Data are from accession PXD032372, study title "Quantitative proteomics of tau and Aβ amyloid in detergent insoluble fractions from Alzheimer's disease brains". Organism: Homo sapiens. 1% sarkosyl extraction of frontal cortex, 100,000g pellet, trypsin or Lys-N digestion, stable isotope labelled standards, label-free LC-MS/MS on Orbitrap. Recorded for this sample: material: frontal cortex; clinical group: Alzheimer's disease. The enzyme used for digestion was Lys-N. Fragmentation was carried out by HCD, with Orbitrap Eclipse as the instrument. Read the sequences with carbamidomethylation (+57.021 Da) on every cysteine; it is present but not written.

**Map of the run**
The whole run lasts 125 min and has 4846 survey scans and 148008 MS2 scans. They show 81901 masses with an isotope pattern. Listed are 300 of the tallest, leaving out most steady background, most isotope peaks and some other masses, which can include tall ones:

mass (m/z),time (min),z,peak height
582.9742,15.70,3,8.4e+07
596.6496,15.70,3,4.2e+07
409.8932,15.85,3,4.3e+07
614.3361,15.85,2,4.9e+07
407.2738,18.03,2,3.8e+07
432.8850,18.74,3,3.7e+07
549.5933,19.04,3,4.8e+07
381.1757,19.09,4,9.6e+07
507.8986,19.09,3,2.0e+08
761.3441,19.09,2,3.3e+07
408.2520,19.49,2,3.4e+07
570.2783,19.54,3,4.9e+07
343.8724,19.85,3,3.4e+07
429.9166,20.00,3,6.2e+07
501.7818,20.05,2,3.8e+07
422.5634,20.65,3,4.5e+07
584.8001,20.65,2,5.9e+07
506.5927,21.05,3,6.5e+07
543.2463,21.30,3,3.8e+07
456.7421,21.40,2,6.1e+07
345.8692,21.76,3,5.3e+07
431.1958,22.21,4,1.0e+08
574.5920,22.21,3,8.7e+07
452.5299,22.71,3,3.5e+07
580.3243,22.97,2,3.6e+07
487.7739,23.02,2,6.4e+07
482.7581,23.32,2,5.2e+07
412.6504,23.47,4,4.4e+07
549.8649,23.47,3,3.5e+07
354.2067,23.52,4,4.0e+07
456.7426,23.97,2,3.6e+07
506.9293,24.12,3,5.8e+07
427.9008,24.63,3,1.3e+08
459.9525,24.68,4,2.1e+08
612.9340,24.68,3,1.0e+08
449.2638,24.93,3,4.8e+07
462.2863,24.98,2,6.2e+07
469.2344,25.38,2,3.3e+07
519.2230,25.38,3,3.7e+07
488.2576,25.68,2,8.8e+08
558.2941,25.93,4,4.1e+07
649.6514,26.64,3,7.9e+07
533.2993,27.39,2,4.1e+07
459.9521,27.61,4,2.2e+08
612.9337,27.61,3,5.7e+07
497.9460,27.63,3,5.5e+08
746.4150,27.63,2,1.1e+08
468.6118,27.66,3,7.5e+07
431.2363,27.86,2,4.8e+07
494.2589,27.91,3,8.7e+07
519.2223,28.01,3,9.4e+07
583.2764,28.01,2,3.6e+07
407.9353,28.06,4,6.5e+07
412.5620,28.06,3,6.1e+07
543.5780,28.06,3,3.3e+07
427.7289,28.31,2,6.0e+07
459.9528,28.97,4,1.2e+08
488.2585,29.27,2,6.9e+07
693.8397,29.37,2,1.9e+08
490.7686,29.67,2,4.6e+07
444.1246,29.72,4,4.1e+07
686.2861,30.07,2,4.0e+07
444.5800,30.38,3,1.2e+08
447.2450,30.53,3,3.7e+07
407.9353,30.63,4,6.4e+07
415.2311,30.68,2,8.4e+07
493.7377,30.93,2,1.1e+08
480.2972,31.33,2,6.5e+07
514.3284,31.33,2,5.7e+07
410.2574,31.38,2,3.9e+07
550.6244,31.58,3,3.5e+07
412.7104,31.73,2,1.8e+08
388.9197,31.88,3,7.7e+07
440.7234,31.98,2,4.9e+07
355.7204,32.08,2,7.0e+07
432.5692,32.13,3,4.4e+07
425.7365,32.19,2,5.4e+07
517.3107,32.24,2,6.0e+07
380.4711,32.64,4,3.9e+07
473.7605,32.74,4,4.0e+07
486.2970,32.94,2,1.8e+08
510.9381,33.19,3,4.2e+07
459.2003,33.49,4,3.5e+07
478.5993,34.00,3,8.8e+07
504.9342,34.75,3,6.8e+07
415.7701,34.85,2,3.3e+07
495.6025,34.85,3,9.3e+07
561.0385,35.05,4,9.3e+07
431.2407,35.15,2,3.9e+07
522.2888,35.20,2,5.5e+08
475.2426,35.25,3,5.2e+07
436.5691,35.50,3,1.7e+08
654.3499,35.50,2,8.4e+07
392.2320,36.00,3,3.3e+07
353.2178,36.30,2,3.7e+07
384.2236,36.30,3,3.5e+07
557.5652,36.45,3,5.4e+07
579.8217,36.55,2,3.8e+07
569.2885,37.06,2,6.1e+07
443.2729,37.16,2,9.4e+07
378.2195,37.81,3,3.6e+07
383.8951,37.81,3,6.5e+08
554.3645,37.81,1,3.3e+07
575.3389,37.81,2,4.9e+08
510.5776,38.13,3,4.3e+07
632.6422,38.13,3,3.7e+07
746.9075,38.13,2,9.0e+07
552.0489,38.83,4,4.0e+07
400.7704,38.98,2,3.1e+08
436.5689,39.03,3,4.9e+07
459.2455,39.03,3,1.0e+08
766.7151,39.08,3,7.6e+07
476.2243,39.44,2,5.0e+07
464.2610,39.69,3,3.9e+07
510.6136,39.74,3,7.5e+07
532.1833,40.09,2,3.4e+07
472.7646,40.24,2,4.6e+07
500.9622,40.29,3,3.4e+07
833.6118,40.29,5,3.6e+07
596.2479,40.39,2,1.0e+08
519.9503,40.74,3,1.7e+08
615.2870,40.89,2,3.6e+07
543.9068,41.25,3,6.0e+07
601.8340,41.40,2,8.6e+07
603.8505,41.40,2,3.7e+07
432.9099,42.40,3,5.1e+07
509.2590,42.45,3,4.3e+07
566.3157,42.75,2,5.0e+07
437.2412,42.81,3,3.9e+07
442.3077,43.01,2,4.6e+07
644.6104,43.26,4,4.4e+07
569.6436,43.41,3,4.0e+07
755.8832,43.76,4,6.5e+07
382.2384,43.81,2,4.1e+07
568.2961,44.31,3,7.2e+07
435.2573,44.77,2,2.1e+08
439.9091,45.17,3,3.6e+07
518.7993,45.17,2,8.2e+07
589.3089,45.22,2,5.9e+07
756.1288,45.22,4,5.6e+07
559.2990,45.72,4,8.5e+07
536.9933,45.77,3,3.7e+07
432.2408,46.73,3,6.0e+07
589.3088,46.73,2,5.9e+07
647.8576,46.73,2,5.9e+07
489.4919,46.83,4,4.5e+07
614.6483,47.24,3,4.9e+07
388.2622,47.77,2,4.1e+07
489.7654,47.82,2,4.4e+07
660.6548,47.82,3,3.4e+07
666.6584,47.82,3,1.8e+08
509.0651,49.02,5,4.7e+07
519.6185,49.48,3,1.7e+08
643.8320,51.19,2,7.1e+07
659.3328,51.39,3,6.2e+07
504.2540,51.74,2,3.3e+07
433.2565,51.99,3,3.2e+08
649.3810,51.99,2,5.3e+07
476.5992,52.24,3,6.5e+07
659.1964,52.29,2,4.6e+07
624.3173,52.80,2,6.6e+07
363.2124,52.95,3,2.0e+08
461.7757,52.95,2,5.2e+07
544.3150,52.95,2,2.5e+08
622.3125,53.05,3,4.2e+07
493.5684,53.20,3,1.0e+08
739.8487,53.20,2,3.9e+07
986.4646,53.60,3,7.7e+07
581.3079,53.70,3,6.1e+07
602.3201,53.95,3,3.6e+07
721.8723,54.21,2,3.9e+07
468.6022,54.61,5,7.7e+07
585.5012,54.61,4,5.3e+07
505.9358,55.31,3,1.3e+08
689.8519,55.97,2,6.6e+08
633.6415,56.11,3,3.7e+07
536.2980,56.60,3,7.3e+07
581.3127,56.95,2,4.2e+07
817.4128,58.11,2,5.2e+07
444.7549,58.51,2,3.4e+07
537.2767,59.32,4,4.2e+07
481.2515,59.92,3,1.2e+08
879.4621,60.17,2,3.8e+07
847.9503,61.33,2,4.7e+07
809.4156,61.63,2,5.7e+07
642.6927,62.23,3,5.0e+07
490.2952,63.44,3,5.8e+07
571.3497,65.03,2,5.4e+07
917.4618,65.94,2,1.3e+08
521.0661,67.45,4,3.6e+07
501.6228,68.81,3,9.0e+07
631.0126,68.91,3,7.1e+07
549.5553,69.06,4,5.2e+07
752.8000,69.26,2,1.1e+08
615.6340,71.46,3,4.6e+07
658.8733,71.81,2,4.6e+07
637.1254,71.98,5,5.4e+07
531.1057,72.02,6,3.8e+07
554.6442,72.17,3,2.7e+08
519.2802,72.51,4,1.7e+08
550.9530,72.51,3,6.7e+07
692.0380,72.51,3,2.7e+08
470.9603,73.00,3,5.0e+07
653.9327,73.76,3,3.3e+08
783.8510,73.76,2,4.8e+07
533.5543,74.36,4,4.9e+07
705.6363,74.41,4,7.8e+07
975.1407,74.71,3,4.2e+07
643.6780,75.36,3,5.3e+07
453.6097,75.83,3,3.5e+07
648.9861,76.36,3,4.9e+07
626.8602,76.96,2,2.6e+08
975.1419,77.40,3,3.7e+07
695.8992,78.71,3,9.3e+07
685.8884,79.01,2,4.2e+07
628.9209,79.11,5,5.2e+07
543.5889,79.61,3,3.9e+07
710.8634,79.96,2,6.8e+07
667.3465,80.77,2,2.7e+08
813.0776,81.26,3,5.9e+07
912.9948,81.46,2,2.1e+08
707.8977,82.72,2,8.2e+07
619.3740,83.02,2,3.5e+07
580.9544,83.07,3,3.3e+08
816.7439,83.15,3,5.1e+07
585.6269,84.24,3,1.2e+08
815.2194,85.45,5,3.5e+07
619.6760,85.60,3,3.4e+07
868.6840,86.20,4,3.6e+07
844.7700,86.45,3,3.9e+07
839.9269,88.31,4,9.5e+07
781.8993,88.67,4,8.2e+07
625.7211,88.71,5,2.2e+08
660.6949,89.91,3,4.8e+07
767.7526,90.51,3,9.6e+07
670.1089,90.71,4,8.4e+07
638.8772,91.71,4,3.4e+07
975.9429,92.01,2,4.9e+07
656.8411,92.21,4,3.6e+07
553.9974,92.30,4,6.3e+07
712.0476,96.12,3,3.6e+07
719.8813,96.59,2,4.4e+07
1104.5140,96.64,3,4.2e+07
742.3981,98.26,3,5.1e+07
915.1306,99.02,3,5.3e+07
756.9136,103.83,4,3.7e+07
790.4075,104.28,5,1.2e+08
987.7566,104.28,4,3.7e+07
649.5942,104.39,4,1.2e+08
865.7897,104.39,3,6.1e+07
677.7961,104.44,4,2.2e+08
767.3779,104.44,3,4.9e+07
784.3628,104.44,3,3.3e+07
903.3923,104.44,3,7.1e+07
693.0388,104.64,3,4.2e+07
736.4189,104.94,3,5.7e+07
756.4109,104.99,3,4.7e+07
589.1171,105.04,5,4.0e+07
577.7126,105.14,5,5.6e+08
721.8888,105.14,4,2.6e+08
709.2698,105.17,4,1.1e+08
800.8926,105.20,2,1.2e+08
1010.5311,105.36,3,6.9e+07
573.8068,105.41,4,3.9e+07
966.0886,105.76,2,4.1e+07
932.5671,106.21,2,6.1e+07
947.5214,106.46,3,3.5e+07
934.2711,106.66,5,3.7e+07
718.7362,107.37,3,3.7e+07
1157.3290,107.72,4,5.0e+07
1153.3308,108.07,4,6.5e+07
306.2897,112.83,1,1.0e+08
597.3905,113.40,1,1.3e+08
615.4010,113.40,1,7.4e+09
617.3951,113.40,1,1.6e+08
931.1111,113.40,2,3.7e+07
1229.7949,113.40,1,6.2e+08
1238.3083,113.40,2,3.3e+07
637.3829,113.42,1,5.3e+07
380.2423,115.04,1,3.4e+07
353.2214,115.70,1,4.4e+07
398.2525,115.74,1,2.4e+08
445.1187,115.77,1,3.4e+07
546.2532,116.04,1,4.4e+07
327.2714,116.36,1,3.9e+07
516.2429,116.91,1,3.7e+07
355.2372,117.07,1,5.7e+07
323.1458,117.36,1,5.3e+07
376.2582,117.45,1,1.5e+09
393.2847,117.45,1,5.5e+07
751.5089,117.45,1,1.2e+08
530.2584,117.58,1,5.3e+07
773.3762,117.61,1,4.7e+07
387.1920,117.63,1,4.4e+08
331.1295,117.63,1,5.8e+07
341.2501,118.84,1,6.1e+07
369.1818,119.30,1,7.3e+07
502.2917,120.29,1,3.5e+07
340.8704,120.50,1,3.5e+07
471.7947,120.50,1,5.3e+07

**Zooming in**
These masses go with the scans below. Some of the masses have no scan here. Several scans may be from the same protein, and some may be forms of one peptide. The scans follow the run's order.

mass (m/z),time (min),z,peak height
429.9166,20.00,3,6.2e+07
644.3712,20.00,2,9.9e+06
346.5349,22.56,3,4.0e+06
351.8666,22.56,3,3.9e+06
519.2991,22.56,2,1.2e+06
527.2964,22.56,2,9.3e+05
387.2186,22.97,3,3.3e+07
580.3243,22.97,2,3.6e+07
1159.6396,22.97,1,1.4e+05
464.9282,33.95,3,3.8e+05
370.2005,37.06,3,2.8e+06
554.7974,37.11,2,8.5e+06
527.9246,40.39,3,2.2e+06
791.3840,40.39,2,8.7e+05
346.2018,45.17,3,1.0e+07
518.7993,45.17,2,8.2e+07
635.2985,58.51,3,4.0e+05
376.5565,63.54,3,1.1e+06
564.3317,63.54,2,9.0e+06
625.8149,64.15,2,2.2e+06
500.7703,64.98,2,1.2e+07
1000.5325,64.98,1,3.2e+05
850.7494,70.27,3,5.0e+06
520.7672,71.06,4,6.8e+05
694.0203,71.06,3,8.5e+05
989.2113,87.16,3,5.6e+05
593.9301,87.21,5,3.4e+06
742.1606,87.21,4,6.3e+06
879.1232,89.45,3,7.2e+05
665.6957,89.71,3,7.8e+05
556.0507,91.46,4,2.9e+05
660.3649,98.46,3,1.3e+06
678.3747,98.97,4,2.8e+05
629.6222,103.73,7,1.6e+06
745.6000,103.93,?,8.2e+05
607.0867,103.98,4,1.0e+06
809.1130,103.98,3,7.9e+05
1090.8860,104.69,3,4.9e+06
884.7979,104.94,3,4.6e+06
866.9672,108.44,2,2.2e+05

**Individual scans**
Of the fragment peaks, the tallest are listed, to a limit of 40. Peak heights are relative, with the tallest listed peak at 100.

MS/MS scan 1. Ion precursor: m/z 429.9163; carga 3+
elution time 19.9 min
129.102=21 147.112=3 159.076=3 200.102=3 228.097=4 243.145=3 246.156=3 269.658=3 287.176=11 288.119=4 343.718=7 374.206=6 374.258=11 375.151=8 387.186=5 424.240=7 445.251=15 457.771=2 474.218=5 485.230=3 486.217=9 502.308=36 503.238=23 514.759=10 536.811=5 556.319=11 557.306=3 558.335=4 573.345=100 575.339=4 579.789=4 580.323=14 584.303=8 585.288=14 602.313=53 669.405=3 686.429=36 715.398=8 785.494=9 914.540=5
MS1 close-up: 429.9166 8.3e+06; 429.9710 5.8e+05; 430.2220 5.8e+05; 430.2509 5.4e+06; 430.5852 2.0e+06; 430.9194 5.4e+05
Peaks accounted for:
mz,ion
147.112,y(1)
502.308,y(4)
573.345,y(5)
287.176,y(5)²⁺
686.429,y(6)
343.718,y(6)²⁺
785.494,y(7)
914.540,y(8)
457.771,y(8)²⁺
536.811,y(10)²⁺
580.323,y(11)²⁺
374.206,b(4)
602.313,b(6)
715.398,b(7)
129.102,y(1)-H2O
243.145,y(4)-NH3²⁺
556.319,y(5)-NH3
669.405,y(6)-NH3
485.230,b(5)-H2O
486.217,b(5)-NH3
584.303,b(6)-H2O
585.288,b(6)-NH3
424.240,parent-NH3³⁺
159.076,internal SA
200.102,internal AQ
288.119,internal SAE
375.151,internal SSAE
387.186,internal SAEV
Matches: {"KSSAEVIAQARK": "near certain, 99%"}

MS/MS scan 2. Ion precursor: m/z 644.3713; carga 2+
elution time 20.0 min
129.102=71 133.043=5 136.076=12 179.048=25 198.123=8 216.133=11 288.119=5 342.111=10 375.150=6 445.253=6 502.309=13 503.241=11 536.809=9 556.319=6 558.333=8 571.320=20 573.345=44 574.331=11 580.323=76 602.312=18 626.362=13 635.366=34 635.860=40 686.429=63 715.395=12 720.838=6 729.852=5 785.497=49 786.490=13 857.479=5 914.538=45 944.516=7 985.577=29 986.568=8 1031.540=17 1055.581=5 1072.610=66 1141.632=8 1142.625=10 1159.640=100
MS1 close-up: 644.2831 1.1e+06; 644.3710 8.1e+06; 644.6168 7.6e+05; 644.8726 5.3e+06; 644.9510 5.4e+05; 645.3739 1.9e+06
Same neutral mass as scan 1, at another charge and at about the same time. Shared peaks include that scan's b(7), y(4), y(5), y(6), y(7), y(8), y(10)²⁺ and y(11)²⁺.
Peaks accounted for:
mz,ion
502.309,y(4)
573.345,y(5)
686.429,y(6)
785.497,y(7)
914.538,y(8)
985.577,y(9)
1072.610,y(10)
536.809,y(10)²⁺
1159.640,y(11)
580.323,y(11)²⁺
216.133,b(2)
503.241,b(5)
602.312,b(6)
715.395,b(7)
1141.632,b(11)
571.320,b(11)²⁺
129.102,y(1)-H2O
556.319,y(5)-NH3
1055.581,y(10)-NH3
1142.625,y(11)-NH3
198.123,b(2)-H2O
635.366,parent-H2O²⁺
635.860,parent-NH3²⁺
288.119,internal SAE
375.150,internal SSAE
Matches: {"KSSAEVIAQARK": "near certain, 99%"}

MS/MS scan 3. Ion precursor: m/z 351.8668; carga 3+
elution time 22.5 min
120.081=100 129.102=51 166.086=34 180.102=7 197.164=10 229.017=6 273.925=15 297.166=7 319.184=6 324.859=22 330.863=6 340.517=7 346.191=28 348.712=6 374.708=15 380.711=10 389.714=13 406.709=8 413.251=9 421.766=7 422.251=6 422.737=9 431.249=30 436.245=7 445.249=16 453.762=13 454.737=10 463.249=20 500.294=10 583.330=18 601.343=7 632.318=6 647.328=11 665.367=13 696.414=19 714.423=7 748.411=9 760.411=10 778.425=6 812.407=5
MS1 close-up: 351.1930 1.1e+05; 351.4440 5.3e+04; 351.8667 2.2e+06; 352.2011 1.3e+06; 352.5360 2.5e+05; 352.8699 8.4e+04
Peaks accounted for:
mz,ion
166.086,y(1)
665.367,y(6)
812.407,y(7)
406.709,y(7)²⁺
463.249,y(8)²⁺
760.411,b(7)
380.711,b(7)²⁺
748.411,y(7)-CH4SO
374.708,y(7)-CH4SO²⁺
431.249,y(8)-CH4SO²⁺
454.737,y(8)-NH3²⁺
696.414,b(7)-CH4SO
436.245,b(8)-NH3²⁺
346.191,parent-NH3³⁺
120.081,Imm-F
Matches: {"KLM[Oxidation]GRGTKF": "near certain, 99%"}

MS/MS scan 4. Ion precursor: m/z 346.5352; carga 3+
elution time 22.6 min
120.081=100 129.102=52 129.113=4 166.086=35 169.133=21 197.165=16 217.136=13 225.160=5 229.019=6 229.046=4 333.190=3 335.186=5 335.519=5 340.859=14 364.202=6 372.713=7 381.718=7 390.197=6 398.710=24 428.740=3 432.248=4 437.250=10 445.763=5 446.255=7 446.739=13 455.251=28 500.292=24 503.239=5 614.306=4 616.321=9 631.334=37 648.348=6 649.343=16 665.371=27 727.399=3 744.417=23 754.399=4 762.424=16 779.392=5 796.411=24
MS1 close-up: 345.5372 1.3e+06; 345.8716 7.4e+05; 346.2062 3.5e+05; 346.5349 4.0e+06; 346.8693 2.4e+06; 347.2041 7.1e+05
Compared with scan 3, this peptide measures about 15.99 Da lighter. Recurring here: that scan's y(1) and y(6). Shifted by that mass, divided by the ion's charge: that scan's b(7) to 744.417, b(7)²⁺ to 372.713, y(7) to 796.411, y(7)²⁺ to 398.710, y(8)²⁺ to 455.251.
Peaks accounted for:
mz,ion
166.086,y(1)
665.371,y(6)
333.190,y(6)²⁺
796.411,y(7)
398.710,y(7)²⁺
455.251,y(8)²⁺
744.417,b(7)
372.713,b(7)²⁺
648.348,y(6)-NH3
779.392,y(7)-NH3
390.197,y(7)-NH3²⁺
446.739,y(8)-NH3²⁺
225.160,b(2)-NH3
364.202,b(7)-NH3²⁺
340.859,parent-NH3³⁺
120.081,Imm-F
129.113,Imm-R
Matches: {"KLMGRGTKF": "near certain, 99%"}

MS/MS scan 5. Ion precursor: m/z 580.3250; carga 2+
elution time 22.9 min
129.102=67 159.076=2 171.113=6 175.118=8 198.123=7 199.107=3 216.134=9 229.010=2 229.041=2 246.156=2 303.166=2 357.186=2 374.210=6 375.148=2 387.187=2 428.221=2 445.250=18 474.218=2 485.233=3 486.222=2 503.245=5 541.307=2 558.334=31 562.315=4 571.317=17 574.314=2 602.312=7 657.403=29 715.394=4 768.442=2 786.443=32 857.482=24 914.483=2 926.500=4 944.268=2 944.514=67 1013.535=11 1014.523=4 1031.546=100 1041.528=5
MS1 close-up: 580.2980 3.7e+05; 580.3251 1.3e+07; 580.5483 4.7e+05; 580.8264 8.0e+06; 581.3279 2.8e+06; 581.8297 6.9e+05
Compared with scan 1, this peptide measures about 128.09 Da lighter. Shared peaks include scan 1's b(6) and b(7). Shifted by that mass: scan 1's y(5) to 445.250 (y(4) here), y(6) to 558.334 (y(5) here), y(7) to 657.403 (y(6) here).
Peaks accounted for:
mz,ion
175.118,y(1)
246.156,y(2)
445.250,y(4)
558.334,y(5)
657.403,y(6)
857.482,y(8)
944.514,y(9)
1031.546,y(10)
216.134,b(2)
303.166,b(3)
503.245,b(5)
602.312,b(6)
715.394,b(7)
357.186,y(3)-NH3
428.221,y(4)-NH3
541.307,y(5)-NH3
768.442,y(7)-H2O
926.500,y(9)-H2O
1013.535,y(10)-H2O
1014.523,y(10)-NH3
198.123,b(2)-H2O
199.107,b(2)-NH3
485.233,b(5)-H2O
486.222,b(5)-NH3
574.314,a(6)
571.317,parent-H2O²⁺
159.076,internal SA
375.148,internal SSAE
387.187,internal SAEV
Matches: {"KSSAEVIAQAR": "near certain, 99%"}

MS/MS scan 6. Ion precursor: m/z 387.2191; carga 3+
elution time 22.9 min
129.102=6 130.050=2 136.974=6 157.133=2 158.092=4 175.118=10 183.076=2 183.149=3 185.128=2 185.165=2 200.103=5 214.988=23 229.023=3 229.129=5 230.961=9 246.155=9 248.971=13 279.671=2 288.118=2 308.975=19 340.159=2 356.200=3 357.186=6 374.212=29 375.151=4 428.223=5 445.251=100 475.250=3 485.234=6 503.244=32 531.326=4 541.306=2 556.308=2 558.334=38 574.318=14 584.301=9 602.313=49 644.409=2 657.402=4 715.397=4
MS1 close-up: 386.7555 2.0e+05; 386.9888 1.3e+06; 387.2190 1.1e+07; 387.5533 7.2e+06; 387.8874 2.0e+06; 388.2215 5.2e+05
The same neutral mass as scan 5, in a different charge state and at about the same time. Shared peaks include that scan's b(5), b(6), b(7), y(1), y(2), y(4), y(5) and y(6).
Peaks accounted for:
mz,ion
175.118,y(1)
246.155,y(2)
374.212,y(3)
445.251,y(4)
558.334,y(5)
279.671,y(5)²⁺
657.402,y(6)
503.244,b(5)
602.313,b(6)
715.397,b(7)
158.092,y(1)-NH3
229.129,y(2)-NH3
356.200,y(3)-H2O
357.186,y(3)-NH3
428.223,y(4)-NH3
541.306,y(5)-NH3
485.234,b(5)-H2O
584.301,b(6)-H2O
475.250,a(5)
574.318,a(6)
157.133,internal IA-CO
185.128,internal IA
200.103,internal AQ
288.118,internal SAE
375.151,internal SSAE
Matches: {"KSSAEVIAQAR": "near certain, 99%"}

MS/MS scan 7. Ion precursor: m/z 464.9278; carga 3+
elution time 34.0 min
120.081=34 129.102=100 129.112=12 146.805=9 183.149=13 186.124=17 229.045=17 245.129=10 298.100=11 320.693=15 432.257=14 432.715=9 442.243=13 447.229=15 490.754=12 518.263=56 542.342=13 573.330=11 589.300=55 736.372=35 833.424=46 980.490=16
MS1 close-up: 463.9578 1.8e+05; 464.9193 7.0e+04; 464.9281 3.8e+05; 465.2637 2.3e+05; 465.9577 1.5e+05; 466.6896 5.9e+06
Peaks accounted for:
mz,ion
447.229,y(4)
518.263,y(5)
589.300,y(6)
736.372,y(7)
833.424,y(8)
980.490,y(9)
490.754,y(9)²⁺
542.342,b(5)-H2O
320.693,b(6)-NH3²⁺
186.124,internal GK
245.129,internal FP
432.257,internal VGKF
120.081,Imm-F
129.112,Imm-R
Matches: {"KVGKFPFAANSRA": "near certain, 99%"}

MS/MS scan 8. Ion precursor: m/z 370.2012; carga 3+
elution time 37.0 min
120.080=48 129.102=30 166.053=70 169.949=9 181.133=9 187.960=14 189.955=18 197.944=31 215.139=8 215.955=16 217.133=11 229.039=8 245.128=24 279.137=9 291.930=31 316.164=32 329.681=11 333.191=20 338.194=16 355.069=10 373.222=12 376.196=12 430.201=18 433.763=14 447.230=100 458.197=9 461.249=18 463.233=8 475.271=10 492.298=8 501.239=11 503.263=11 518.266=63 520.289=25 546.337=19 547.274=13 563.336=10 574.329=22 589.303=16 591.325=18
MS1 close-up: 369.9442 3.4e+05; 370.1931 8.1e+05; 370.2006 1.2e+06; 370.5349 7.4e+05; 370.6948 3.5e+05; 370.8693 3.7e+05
Compared with scan 7, the neutral mass is about 284.18 Da lighter. The peaks in common include that scan's y(4), y(5) and y(6).
Peaks accounted for:
mz,ion
333.191,y(3)
447.230,y(4)
518.266,y(5)
589.303,y(6)
373.222,b(3)
520.289,b(4)
591.325,b(5)
316.164,y(3)-NH3
430.201,y(4)-NH3
501.239,y(5)-NH3
503.263,b(4)-NH3
492.298,a(4)
563.336,a(5)
217.133,internal FP-CO
245.128,internal FP
463.233,internal FPFA
120.080,Imm-F
Matches: {"KFPFAANSRA": "near certain, 99%"}

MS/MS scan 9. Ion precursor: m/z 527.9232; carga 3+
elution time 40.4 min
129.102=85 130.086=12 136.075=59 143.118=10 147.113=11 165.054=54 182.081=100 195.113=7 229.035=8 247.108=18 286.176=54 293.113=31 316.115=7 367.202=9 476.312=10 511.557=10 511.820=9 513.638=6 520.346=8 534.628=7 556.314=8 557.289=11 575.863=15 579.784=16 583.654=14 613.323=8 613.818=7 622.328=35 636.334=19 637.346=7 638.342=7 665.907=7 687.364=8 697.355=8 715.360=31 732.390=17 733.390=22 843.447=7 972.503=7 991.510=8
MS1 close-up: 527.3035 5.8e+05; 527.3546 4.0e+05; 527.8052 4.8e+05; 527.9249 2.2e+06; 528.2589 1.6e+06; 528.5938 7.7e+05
Peaks accounted for:
mz,ion
182.081,y(1)
715.360,b(6)
843.447,b(7)
972.503,b(8)
579.784,b(10)²⁺
636.334,b(11)²⁺
293.113,y(2)-H2O
697.355,b(6)-H2O
687.364,a(6)
316.115,internal EEG
136.075,Imm-Y
Matches: {"KSEEQLKEEGIEY": "near certain, 99%"}

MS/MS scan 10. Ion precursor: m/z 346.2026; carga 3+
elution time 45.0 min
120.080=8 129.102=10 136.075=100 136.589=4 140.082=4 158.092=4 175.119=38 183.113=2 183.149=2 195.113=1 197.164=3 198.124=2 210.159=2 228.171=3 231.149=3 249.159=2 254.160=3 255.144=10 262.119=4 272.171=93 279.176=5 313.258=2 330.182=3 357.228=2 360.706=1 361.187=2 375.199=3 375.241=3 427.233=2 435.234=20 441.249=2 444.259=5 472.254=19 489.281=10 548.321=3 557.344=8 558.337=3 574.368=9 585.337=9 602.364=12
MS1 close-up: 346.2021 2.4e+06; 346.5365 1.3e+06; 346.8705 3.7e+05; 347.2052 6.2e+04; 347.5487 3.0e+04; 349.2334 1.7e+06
Peaks accounted for:
mz,ion
175.119,y(1)
272.171,y(2)
136.589,y(2)²⁺
435.234,y(3)
548.321,y(4)
228.171,b(2)
375.241,b(3)
489.281,b(4)
602.364,b(5)
158.092,y(1)-NH3
254.160,y(2)-H2O
255.144,y(2)-NH3
210.159,b(2)-H2O
357.228,b(3)-H2O
472.254,b(4)-NH3
585.337,b(5)-NH3
574.368,a(5)
262.119,internal FN
361.187,internal VFN
375.199,internal FNL
120.080,Imm-F
136.075,Imm-Y
Matches: {"KVFNLYPR": "near certain, 99%"}

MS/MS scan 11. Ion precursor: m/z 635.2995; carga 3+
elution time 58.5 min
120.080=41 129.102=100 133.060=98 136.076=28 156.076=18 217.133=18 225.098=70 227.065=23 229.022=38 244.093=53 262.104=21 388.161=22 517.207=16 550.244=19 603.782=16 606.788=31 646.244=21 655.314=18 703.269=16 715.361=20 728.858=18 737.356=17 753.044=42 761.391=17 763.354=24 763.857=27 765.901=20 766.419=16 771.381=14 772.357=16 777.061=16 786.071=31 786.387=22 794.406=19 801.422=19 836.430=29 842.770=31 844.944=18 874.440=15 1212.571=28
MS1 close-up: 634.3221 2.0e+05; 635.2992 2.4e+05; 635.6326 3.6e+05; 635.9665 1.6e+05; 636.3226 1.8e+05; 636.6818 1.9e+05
Peaks accounted for:
mz,ion
133.060,y(1)
262.104,y(2)
225.098,b(2)
388.161,b(3)
517.207,b(4)
646.244,b(5)
703.269,b(6)
550.244,b(10)²⁺
1212.571,b(11)
606.788,b(11)²⁺
655.314,b(12)²⁺
728.858,b(13)²⁺
772.357,b(14)²⁺
244.093,y(2)-H2O
763.354,b(14)-H2O²⁺
763.857,b(14)-NH3²⁺
120.080,Imm-F
136.076,Imm-Y
Matches: {"SHYEEGPGKNLPFSVEN": "near certain, 99%"}

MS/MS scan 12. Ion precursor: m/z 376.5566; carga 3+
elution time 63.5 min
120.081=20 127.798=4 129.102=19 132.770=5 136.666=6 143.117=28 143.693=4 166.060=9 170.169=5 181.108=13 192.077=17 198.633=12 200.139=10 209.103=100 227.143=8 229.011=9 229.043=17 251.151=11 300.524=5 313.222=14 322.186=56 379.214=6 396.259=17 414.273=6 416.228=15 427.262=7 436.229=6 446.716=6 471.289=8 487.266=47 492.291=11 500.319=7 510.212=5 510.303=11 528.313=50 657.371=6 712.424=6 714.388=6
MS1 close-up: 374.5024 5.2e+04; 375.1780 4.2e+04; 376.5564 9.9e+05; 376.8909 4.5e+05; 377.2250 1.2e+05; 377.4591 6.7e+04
Peaks accounted for:
mz,ion
416.228,y(3)
487.266,y(4)
657.371,y(6)
714.388,y(7)
200.139,b(2)
313.222,b(3)
414.273,b(4)
471.289,b(5)
528.313,b(6)
712.424,b(8)
396.259,b(4)-H2O
198.633,b(4)-H2O²⁺
227.143,b(5)-H2O²⁺
510.303,b(6)-H2O
500.319,a(6)
181.108,internal AH-CO
209.103,internal AH
251.151,internal HL
322.186,internal IAH
120.081,Imm-F
Matches: {"KALTGGIAHLF": "near certain, 99%"}

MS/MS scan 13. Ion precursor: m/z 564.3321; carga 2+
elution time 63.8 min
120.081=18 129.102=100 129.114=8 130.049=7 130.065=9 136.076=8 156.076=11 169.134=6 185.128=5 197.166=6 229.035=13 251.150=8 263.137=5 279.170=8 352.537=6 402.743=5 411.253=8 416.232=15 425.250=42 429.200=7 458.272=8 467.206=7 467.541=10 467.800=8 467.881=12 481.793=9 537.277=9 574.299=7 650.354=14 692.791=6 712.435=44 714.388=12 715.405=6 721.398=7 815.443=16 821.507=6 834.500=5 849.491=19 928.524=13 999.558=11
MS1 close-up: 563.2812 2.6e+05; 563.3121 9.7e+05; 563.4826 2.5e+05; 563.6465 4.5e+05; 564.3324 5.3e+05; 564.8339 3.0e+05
The same neutral mass as scan 12, in a different charge state and at about the same time. The peaks in common include that scan's b(8), y(3) and y(7).
Peaks accounted for:
mz,ion
279.170,y(2)
416.232,y(3)
714.388,y(7)
815.443,y(8)
928.524,y(9)
999.558,y(10)
712.435,b(8)
849.491,b(9)
425.250,b(9)²⁺
481.793,b(10)²⁺
120.081,Imm-F
Matches: {"KALTGGIAHLF": "near certain, 99%"}

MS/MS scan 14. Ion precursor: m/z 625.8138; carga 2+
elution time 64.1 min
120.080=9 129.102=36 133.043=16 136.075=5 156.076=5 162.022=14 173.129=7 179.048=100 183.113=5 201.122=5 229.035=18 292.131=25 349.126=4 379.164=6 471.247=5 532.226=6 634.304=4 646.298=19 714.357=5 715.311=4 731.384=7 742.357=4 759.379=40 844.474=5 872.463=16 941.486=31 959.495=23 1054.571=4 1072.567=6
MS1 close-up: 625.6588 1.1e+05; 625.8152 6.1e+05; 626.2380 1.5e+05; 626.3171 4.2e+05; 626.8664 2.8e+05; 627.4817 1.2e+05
Peaks accounted for:
mz,ion
179.048,y(1)
292.131,y(2)
379.164,y(3)
646.298,b(6)
759.379,b(7)
872.463,b(8)
959.495,b(9)
742.357,b(7)-NH3
941.486,b(9)-H2O
471.247,b(9)-H2O²⁺
1054.571,b(10)-H2O
731.384,a(7)
844.474,a(8)
173.129,internal LS-CO
183.113,internal LS-H2O
201.122,internal LS
133.043,Imm-C(cam)
Matches: {"KVCGSNLLSIC": "near certain, 99%"}

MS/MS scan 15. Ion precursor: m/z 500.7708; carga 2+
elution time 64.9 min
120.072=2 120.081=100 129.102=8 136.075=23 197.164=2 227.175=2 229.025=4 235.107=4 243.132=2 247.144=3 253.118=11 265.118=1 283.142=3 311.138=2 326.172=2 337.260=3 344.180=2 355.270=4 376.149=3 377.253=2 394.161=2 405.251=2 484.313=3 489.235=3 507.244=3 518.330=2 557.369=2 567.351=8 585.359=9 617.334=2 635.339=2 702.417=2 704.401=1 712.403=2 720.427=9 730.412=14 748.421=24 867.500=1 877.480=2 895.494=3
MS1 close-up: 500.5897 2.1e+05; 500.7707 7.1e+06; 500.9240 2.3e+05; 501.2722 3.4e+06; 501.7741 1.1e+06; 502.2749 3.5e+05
Peaks accounted for:
mz,ion
253.118,y(2)
355.270,b(3)
484.313,b(4)
585.359,b(5)
748.421,b(6)
895.494,b(7)
235.107,y(2)-H2O
337.260,b(3)-H2O
567.351,b(5)-H2O
730.412,b(6)-H2O
877.480,b(7)-H2O
557.369,a(5)
720.427,a(6)
867.500,a(7)
227.175,internal LI
243.132,internal IE
265.118,internal TY
283.142,internal YF-CO
311.138,internal YF
326.172,internal IET-H2O
344.180,internal IET
376.149,internal ETY-H2O
394.161,internal ETY
507.244,internal IETY
120.081,Imm-F
136.075,Imm-Y
Matches: {"KLIETYFS": "near certain, 99%"}

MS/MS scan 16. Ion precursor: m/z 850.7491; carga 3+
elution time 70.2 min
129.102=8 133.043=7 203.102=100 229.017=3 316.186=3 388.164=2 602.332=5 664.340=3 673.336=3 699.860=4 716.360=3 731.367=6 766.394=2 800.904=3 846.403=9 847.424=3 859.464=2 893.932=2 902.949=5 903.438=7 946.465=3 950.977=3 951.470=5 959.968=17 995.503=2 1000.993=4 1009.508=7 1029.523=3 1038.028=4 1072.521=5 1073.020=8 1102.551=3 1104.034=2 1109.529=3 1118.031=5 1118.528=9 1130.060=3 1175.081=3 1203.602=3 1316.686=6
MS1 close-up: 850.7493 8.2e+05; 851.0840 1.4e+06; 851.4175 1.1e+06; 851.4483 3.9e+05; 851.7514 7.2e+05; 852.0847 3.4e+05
Peaks accounted for:
mz,ion
203.102,y(2)
316.186,y(3)
602.332,b(5)
731.367,b(6)
859.464,b(7)
1102.551,b(9)
1203.602,b(10)
1316.686,b(11)
766.394,b(14)²⁺
846.403,b(15)²⁺
902.949,b(16)²⁺
959.968,b(17)²⁺
1009.508,b(18)²⁺
1038.028,b(19)²⁺
1118.031,b(20)²⁺
893.932,b(16)-H2O²⁺
950.977,b(17)-H2O²⁺
951.470,b(17)-NH3²⁺
1000.993,b(18)-NH3²⁺
1109.529,b(20)-NH3²⁺
388.164,internal CLN
133.043,Imm-C(cam)
1118.528,b(20)²⁺ 13C
Matches: {"KTVCIEKNETLGGTCLNVGCIPS": "near certain, 99%"}

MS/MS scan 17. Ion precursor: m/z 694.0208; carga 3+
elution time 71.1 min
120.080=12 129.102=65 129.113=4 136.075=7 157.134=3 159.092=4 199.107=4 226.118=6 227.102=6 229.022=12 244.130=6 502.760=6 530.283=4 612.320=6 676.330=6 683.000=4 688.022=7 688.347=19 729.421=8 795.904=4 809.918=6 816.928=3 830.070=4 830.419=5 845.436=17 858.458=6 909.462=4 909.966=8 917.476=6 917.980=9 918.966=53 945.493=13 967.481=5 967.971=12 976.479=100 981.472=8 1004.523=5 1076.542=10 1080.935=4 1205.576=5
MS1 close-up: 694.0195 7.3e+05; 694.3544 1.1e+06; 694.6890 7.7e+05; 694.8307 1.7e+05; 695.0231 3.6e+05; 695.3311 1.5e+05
Peaks accounted for:
mz,ion
729.421,y(6)
858.458,y(7)
945.493,y(8)
1076.542,y(9)
1205.576,y(10)
688.347,y(12)²⁺
809.918,y(14)²⁺
845.436,y(15)²⁺
918.966,y(16)²⁺
976.479,y(17)²⁺
244.130,b(2)
1004.523,b(9)
502.760,b(9)²⁺
676.330,b(12)²⁺
917.476,b(16)²⁺
909.966,y(16)-H2O²⁺
967.481,y(17)-H2O²⁺
967.971,y(17)-NH3²⁺
226.118,b(2)-H2O
227.102,b(2)-NH3
688.022,parent-H2O³⁺
120.080,Imm-F
129.113,Imm-R
917.980,b(16)²⁺ 13C
Matches: {"KDFASRGIEMSEVRLNLD": "near certain, 99%"}

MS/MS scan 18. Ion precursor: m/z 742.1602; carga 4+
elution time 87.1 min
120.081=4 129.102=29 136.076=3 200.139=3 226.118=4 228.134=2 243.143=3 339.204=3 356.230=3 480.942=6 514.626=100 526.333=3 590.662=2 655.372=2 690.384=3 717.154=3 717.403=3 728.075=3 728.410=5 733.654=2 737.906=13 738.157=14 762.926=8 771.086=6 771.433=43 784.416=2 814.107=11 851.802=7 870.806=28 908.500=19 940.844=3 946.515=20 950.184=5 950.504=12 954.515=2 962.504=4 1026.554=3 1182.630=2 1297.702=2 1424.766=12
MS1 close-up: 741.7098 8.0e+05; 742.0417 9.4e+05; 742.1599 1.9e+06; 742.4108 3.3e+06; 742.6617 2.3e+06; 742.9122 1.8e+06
Peaks accounted for:
mz,ion
962.504,y(8)
771.433,y(13)²⁺
514.626,y(13)³⁺
590.662,y(15)³⁺
690.384,y(18)³⁺
728.075,y(19)³⁺
771.086,y(20)³⁺
814.107,y(21)³⁺
851.802,y(22)³⁺
870.806,y(23)³⁺
908.500,y(24)³⁺
946.515,y(25)³⁺
243.143,b(2)
356.230,b(3)
526.333,b(5)
655.372,b(6)
784.416,b(7)
954.515,b(9)
1424.766,b(13)
762.926,y(13)-NH3²⁺
1026.554,y(18)-NH3²⁺
226.118,b(2)-NH3
339.204,b(3)-NH3
737.906,parent-NH3⁴⁺
200.139,internal NL-CO
228.134,internal NL
120.081,Imm-F
728.410,y(19)³⁺ 13C
738.157,parent-NH3⁴⁺ 13C
Matches: {"KNLGLEELGIELDPRGRIPVNTRFQT": "very likely, 90%"}

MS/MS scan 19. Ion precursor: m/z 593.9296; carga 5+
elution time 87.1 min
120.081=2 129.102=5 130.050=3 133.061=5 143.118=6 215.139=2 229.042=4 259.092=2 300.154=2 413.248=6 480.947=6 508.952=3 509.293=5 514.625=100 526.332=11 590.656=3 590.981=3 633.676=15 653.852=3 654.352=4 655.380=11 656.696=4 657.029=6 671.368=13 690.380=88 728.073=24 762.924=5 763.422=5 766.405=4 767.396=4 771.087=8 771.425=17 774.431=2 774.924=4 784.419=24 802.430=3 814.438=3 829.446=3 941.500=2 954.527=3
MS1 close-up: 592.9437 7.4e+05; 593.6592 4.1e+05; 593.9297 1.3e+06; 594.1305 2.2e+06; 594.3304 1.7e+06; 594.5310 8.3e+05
The same neutral mass as scan 18, at another charge and at about the same time. Shared peaks include that scan's b(7), b(9), y(13)²⁺, y(13)³⁺, y(15)³⁺, y(18)³⁺, y(19)³⁺ and y(20)³⁺.
Peaks accounted for:
mz,ion
771.425,y(13)²⁺
514.625,y(13)³⁺
590.656,y(15)³⁺
633.676,y(16)³⁺
671.368,y(17)³⁺
690.380,y(18)³⁺
728.073,y(19)³⁺
771.087,y(20)³⁺
413.248,b(4)
526.332,b(5)
655.380,b(6)
784.419,b(7)
954.527,b(9)
762.924,y(13)-NH3²⁺
941.500,y(16)-NH3²⁺
766.405,b(7)-H2O
767.396,b(7)-NH3
259.092,internal EE
300.154,internal GLE
120.081,Imm-F
763.422,y(13)-NH3²⁺ 13C
Matches: {"KNLGLEELGIELDPRGRIPVNTRFQT": "very likely, 90%"}

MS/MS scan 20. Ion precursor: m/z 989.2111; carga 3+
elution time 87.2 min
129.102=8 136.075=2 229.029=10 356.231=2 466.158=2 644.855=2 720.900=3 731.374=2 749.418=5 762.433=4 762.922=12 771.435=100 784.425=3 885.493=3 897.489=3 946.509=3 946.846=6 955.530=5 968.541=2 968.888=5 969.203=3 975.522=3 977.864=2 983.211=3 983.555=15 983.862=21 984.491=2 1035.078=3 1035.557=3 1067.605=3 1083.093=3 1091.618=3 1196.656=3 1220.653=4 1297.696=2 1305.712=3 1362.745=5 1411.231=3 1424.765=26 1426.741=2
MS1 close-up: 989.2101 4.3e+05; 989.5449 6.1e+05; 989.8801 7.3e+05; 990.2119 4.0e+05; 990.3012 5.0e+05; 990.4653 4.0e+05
The same neutral mass as scan 18, at another charge and at about the same time. Recurring here: that scan's b(3), b(7), b(13) and y(13)²⁺.
Peaks accounted for:
mz,ion
644.855,y(11)²⁺
771.435,y(13)²⁺
885.493,y(15)²⁺
1035.078,y(18)²⁺
1091.618,y(19)²⁺
1220.653,y(21)²⁺
1305.712,y(23)²⁺
356.231,b(3)
784.425,b(7)
897.489,b(8)
1067.605,b(10)
1196.656,b(11)
1424.765,b(13)
762.433,y(13)-H2O²⁺
762.922,y(13)-NH3²⁺
1083.093,y(19)-NH3²⁺
983.211,parent-H2O³⁺
983.555,parent-NH3³⁺
Matches: {"KNLGLEELGIELDPRGRIPVNTRFQT": "very likely, 90%"}

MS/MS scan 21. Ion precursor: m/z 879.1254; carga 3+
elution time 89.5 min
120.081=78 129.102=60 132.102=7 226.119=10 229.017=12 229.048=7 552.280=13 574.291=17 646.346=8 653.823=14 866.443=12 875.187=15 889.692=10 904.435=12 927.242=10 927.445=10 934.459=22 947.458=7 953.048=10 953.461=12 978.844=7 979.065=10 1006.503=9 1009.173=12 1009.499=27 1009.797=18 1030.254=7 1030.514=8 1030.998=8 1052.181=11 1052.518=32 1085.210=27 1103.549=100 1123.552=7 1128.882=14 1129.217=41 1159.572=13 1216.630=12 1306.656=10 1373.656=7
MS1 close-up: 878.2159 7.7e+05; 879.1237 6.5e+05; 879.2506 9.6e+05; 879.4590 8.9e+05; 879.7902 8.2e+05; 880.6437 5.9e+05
Peaks accounted for:
mz,ion
646.346,y(6)
1006.503,y(9)
1103.549,y(10)
552.280,y(10)²⁺
1216.630,y(11)
934.459,b(9)
1159.572,b(11)
1306.656,b(12)
653.823,b(12)²⁺
120.081,Imm-F
Matches: {"KLGYAGNTEPQFIIPSCIAIRESA": "very likely, 90%"}

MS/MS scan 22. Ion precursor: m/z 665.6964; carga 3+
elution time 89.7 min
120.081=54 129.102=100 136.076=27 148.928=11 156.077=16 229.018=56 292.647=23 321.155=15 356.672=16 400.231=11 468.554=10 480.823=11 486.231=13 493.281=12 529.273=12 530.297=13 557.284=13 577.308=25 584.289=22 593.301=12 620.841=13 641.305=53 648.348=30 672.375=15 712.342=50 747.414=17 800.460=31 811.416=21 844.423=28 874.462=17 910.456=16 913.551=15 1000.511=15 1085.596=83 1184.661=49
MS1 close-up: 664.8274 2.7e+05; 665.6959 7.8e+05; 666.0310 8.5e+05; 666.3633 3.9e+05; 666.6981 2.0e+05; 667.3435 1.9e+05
Peaks accounted for:
mz,ion
156.077,y(1)
584.289,y(5)
292.647,y(5)²⁺
641.305,y(6)
321.155,y(6)²⁺
712.342,y(7)
356.672,y(7)²⁺
811.416,y(8)
800.460,b(7)
913.551,b(8)
1085.596,b(10)
1184.661,b(11)
577.308,y(6)-CH4SO
648.348,y(7)-CH4SO
747.414,y(8)-CH4SO
136.076,Imm-Y
Matches: {"KIPNIYAIGDVVAGPM[Oxidation]LAH": "very likely, 90%"}

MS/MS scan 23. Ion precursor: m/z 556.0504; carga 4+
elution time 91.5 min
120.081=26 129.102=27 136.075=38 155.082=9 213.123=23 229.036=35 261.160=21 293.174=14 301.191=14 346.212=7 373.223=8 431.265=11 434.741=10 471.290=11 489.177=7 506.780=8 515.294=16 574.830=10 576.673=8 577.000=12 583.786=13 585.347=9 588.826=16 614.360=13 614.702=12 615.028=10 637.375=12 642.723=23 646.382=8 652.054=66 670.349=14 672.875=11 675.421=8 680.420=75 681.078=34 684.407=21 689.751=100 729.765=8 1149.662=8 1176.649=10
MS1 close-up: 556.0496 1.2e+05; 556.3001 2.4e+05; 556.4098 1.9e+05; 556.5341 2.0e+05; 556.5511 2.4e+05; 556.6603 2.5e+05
Peaks accounted for:
mz,ion
213.123,y(2)
585.347,y(5)
293.174,y(5)²⁺
515.294,b(9)²⁺
1176.649,b(10)
588.826,b(10)²⁺
672.875,b(12)²⁺
670.349,b(17)³⁺
120.081,b(3)-H2O²⁺
506.780,b(9)-NH3²⁺
373.223,internal PFK
136.075,Imm-Y
Matches: {"KGAFRIEINFPAEYPFKPP": "very likely, 90%"}

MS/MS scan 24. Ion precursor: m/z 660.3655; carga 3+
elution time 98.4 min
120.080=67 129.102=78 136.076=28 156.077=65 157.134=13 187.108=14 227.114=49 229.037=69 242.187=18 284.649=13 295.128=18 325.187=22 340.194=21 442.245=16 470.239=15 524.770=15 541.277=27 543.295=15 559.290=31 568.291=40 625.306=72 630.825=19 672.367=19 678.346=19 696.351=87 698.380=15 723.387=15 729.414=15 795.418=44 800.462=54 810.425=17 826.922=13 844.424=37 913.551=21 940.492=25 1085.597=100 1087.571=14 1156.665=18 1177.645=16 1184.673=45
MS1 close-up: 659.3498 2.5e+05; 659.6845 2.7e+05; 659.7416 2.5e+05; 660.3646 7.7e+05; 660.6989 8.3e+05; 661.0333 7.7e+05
Compared with scan 22, the neutral mass is about 15.99 Da lighter. Recurring here: that scan's b(7), b(8), b(10), b(11) and y(1). Shifted by that mass, divided by the ion's charge: that scan's y(5) to 568.291, y(5)²⁺ to 284.649, y(6) to 625.306, y(7) to 696.351, y(8) to 795.418.
Peaks accounted for:
mz,ion
156.077,y(1)
227.114,y(2)
340.194,y(3)
568.291,y(5)
284.649,y(5)²⁺
625.306,y(6)
696.351,y(7)
795.418,y(8)
242.187,b(2)
800.462,b(7)
913.551,b(8)
1085.597,b(10)
543.295,b(10)²⁺
1184.673,b(11)
524.770,y(11)-H2O²⁺
1156.665,a(11)
325.187,internal IPN
559.290,internal PNIYA
672.367,internal PNIYAI
136.076,Imm-Y
Matches: {"KIPNIYAIGDVVAGPMLAH": "near certain, 99%"}

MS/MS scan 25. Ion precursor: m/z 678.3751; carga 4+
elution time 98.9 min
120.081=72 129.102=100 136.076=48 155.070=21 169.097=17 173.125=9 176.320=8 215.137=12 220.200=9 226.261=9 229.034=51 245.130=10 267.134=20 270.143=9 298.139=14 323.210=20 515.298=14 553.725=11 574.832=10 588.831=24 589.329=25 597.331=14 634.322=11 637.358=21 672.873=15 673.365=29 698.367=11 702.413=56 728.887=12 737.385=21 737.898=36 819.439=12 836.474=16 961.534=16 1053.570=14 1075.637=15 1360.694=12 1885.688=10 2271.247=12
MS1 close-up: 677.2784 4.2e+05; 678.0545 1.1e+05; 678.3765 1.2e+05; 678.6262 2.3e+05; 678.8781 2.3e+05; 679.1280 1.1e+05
Against scan 23, the neutral mass is about 489.30 Da heavier. Recurring here: that scan's b(9)²⁺, b(10)²⁺ and b(12)²⁺. Moved by the same mass: scan 23's y(2) to 702.413 (y(6) here).
Peaks accounted for:
mz,ion
267.134,y(2)
702.413,y(6)
515.298,b(9)²⁺
588.831,b(10)²⁺
637.358,b(11)²⁺
672.873,b(12)²⁺
737.385,b(13)²⁺
1053.570,b(18)²⁺
169.097,b(2)-NH3
120.081,b(3)-H2O²⁺
728.887,b(13)-NH3²⁺
298.139,internal PAE
323.210,internal KPP
136.076,Imm-Y
589.329,b(10)²⁺ 13C
Matches: {"KGAFRIEINFPAEYPFKPPKITF": "very likely, 90%"}

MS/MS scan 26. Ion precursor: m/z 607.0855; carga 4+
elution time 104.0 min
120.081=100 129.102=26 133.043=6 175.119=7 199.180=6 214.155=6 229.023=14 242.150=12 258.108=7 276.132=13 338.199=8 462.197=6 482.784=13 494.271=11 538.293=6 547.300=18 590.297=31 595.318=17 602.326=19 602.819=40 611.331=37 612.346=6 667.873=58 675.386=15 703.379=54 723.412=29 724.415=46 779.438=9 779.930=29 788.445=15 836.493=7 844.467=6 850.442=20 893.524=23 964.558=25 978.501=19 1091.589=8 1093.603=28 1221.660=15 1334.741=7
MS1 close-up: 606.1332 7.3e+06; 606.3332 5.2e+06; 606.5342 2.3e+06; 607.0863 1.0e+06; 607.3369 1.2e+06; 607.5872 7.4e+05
Peaks accounted for:
mz,ion
175.119,y(1)
494.271,y(4)
595.318,y(5)
723.412,y(6)
836.493,y(7)
893.524,y(8)
964.558,y(9)
482.784,y(9)²⁺
1093.603,y(10)
547.300,y(10)²⁺
1221.660,y(11)
611.331,y(11)²⁺
1334.741,y(12)
667.873,y(12)²⁺
724.415,y(13)²⁺
788.445,y(14)²⁺
590.297,b(5)
703.379,b(6)
850.442,b(7)
978.501,b(8)
1091.589,b(9)
538.293,y(10)-H2O²⁺
602.326,y(11)-H2O²⁺
779.438,y(14)-H2O²⁺
779.930,y(14)-NH3²⁺
675.386,a(6)
214.155,internal QL-CO
242.150,internal QL
258.108,internal QE
276.132,internal FQ
462.197,internal ITSC
120.081,Imm-F
133.043,Imm-C(cam)
Matches: {"KITSCIFQLLQEAGIKTAFTR": "near certain, 99%"}

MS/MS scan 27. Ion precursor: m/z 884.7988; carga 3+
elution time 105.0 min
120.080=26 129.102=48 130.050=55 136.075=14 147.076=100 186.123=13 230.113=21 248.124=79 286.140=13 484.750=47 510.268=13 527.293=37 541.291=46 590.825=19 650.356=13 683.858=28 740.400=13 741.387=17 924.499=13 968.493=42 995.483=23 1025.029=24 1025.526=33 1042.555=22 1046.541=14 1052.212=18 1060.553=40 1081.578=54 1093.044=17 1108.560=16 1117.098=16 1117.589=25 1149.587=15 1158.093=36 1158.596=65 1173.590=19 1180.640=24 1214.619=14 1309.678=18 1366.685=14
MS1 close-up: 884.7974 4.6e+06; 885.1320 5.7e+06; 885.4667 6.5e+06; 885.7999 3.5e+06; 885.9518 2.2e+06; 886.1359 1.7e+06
Peaks accounted for:
mz,ion
147.076,y(1)
248.124,y(2)
968.493,b(17)²⁺
130.050,y(1)-NH3
230.113,y(2)-H2O
1158.596,b(20)-H2O²⁺
120.080,Imm-F
Matches: {"KISGNFLM[Oxidation]EFQVKNVPSERIATQ": "toss-up, 60%"}

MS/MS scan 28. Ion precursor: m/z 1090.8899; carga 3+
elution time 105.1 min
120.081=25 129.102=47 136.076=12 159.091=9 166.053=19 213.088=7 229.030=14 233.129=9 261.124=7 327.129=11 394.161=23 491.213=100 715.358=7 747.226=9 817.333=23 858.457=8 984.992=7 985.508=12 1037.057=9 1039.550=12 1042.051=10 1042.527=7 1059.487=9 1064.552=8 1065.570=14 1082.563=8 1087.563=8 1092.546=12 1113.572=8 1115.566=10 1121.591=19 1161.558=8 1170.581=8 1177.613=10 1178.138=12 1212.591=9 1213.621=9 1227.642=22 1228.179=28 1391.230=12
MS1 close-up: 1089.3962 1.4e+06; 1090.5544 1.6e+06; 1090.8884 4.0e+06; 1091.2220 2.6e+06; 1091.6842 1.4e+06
Peaks accounted for:
mz,ion
394.161,y(3)
491.213,y(4)
817.333,y(7)
715.358,b(12)²⁺
1064.552,b(18)²⁺
1177.613,b(20)²⁺
327.129,internal PDN
120.081,Imm-F
136.076,Imm-Y
159.091,Imm-W
Matches: {"KNFRNIQVDEANLLTWQGLIVPDNPPYD at M+1": "long shot, 10%", "KNFRNIQVDEANLLTWQ[Deamidated]GLIVPDNPPYD": "long shot, 10%", "KNFRN[Deamidated]IQVDEANLLTWQGLIVPDNPPYD": "long shot, 10%", "KNFRNIQVDEAN[Deamidated]LLTWQGLIVPDNPPYD": "long shot, 10%"}

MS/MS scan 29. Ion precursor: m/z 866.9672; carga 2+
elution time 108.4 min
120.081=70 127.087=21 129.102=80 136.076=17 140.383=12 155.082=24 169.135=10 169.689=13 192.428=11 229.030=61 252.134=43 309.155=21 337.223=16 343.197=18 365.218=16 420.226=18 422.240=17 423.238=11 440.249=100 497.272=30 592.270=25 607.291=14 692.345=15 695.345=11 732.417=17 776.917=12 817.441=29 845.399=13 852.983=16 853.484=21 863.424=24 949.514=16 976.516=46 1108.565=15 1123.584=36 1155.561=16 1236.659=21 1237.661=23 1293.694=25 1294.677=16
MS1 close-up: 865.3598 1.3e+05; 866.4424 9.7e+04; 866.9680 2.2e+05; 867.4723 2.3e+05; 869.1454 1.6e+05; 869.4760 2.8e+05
Peaks accounted for:
mz,ion
343.197,y(4)
440.249,y(5)
497.272,y(6)
420.226,b(4)
592.270,b(6)
863.424,b(9)
976.516,b(10)
1123.584,b(11)
1236.659,b(12)
1293.694,b(13)
845.399,b(9)-H2O
127.087,internal GP-CO
155.082,internal GP
252.134,internal GPP
309.155,internal GPPG
365.218,internal LGPP
120.081,Imm-F
1237.661,b(12) 13C
Matches: {"PPPQGDVTALFLGPPGLG": "very likely, 90%"}

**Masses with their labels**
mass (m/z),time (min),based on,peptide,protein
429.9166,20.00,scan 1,KSSAEVIAQARK,DPYSL2
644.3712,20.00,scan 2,KSSAEVIAQARK,DPYSL2
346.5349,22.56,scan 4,KLMGRGTKF,PLP1
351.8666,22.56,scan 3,KLM[Oxidation]GRGTKF,PLP1
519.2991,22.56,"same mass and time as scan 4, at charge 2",KLMGRGTKF,PLP1
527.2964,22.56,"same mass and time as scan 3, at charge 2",KLM[Oxidation]GRGTKF,PLP1
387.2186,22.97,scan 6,KSSAEVIAQAR,DPYSL2
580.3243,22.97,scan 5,KSSAEVIAQAR,DPYSL2
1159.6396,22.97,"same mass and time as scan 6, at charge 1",KSSAEVIAQAR,DPYSL2
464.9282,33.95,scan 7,KVGKFPFAANSRA,DLD
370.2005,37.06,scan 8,KFPFAANSRA,DLD
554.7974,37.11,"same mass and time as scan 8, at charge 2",KFPFAANSRA,DLD
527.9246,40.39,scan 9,KSEEQLKEEGIEY,DLD
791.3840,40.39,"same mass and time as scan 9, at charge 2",KSEEQLKEEGIEY,DLD
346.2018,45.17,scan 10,KVFNLYPR,DPYSL2
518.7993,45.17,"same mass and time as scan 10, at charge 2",KVFNLYPR,DPYSL2
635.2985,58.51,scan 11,SHYEEGPGKNLPFSVEN,COX7C
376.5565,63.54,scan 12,KALTGGIAHLF,DLD
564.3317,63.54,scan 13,KALTGGIAHLF,DLD
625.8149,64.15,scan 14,KVCGSNLLSIC,PLP1
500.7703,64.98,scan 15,KLIETYFS,PLP1
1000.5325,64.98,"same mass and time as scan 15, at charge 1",KLIETYFS,PLP1
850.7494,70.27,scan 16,KTVCIEKNETLGGTCLNVGCIPS,DLD
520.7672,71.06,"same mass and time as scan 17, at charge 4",KDFASRGIEMSEVRLNLD,DLD
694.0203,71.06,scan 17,KDFASRGIEMSEVRLNLD,DLD
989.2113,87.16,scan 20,KNLGLEELGIELDPRGRIPVNTRFQT,DLD
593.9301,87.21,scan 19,KNLGLEELGIELDPRGRIPVNTRFQT,DLD
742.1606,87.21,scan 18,KNLGLEELGIELDPRGRIPVNTRFQT,DLD
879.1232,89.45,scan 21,KLGYAGNTEPQFIIPSCIAIRESA,ACTR3B
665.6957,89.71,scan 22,KIPNIYAIGDVVAGPM[Oxidation]LAH,DLD
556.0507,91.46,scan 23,KGAFRIEINFPAEYPFKPP,UBE2L3 (or a close relative)
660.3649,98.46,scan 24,KIPNIYAIGDVVAGPMLAH,DLD
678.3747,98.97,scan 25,KGAFRIEINFPAEYPFKPPKITF,UBE2L3
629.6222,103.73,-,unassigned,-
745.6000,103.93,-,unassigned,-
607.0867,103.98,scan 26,KITSCIFQLLQEAGIKTAFTR,PAICS
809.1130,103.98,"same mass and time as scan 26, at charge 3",KITSCIFQLLQEAGIKTAFTR,PAICS
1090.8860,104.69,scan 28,KNFRNIQVDEANLLTWQGLIVPDNPPYD at M+1 (only a guess),"UBE2L3, if the peptide is right"
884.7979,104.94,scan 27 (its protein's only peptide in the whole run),KISGNFLM[Oxidation]EFQVKNVPSERIATQ (uncertain),"MTPAP (or a close relative), if the peptide is right (rests on one peptide)"
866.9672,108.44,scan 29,PPPQGDVTALFLGPPGLG,IRGQ

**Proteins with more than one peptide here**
- Scans 1, 2, 5, 6 and 10: 3 peptides of Dihydropyrimidinase-related protein 2 (DPYSL2, Q16555). These scans cover residues 258-269 and 390-397 of its 572 residues.
- Scans 3, 4, 14 and 15: 3 peptides of Myelin proteolipid protein (PLP1, P60201). These scans cover residues 45-52, 218-228 and 269-277 of its 277 residues.
- Scans 7, 8, 9, 12, 13, 16, 17, 18, 19, 20, 22 and 24: 8 peptides of Dihydrolipoyl dehydrogenase, mitochondrial (DLD, P09622). These scans cover residues 66-88, 104-121, 132-142, 320-364 and 404-429 of its 509 residues.
- Scans 23 and 25: 2 peptides of Ubiquitin-conjugating enzyme E2 L3 (UBE2L3, P68036). These scans cover residues 48-70 of its 154 residues. 1 of the peptides could also come from a close relative. Scan 28 may belong here too.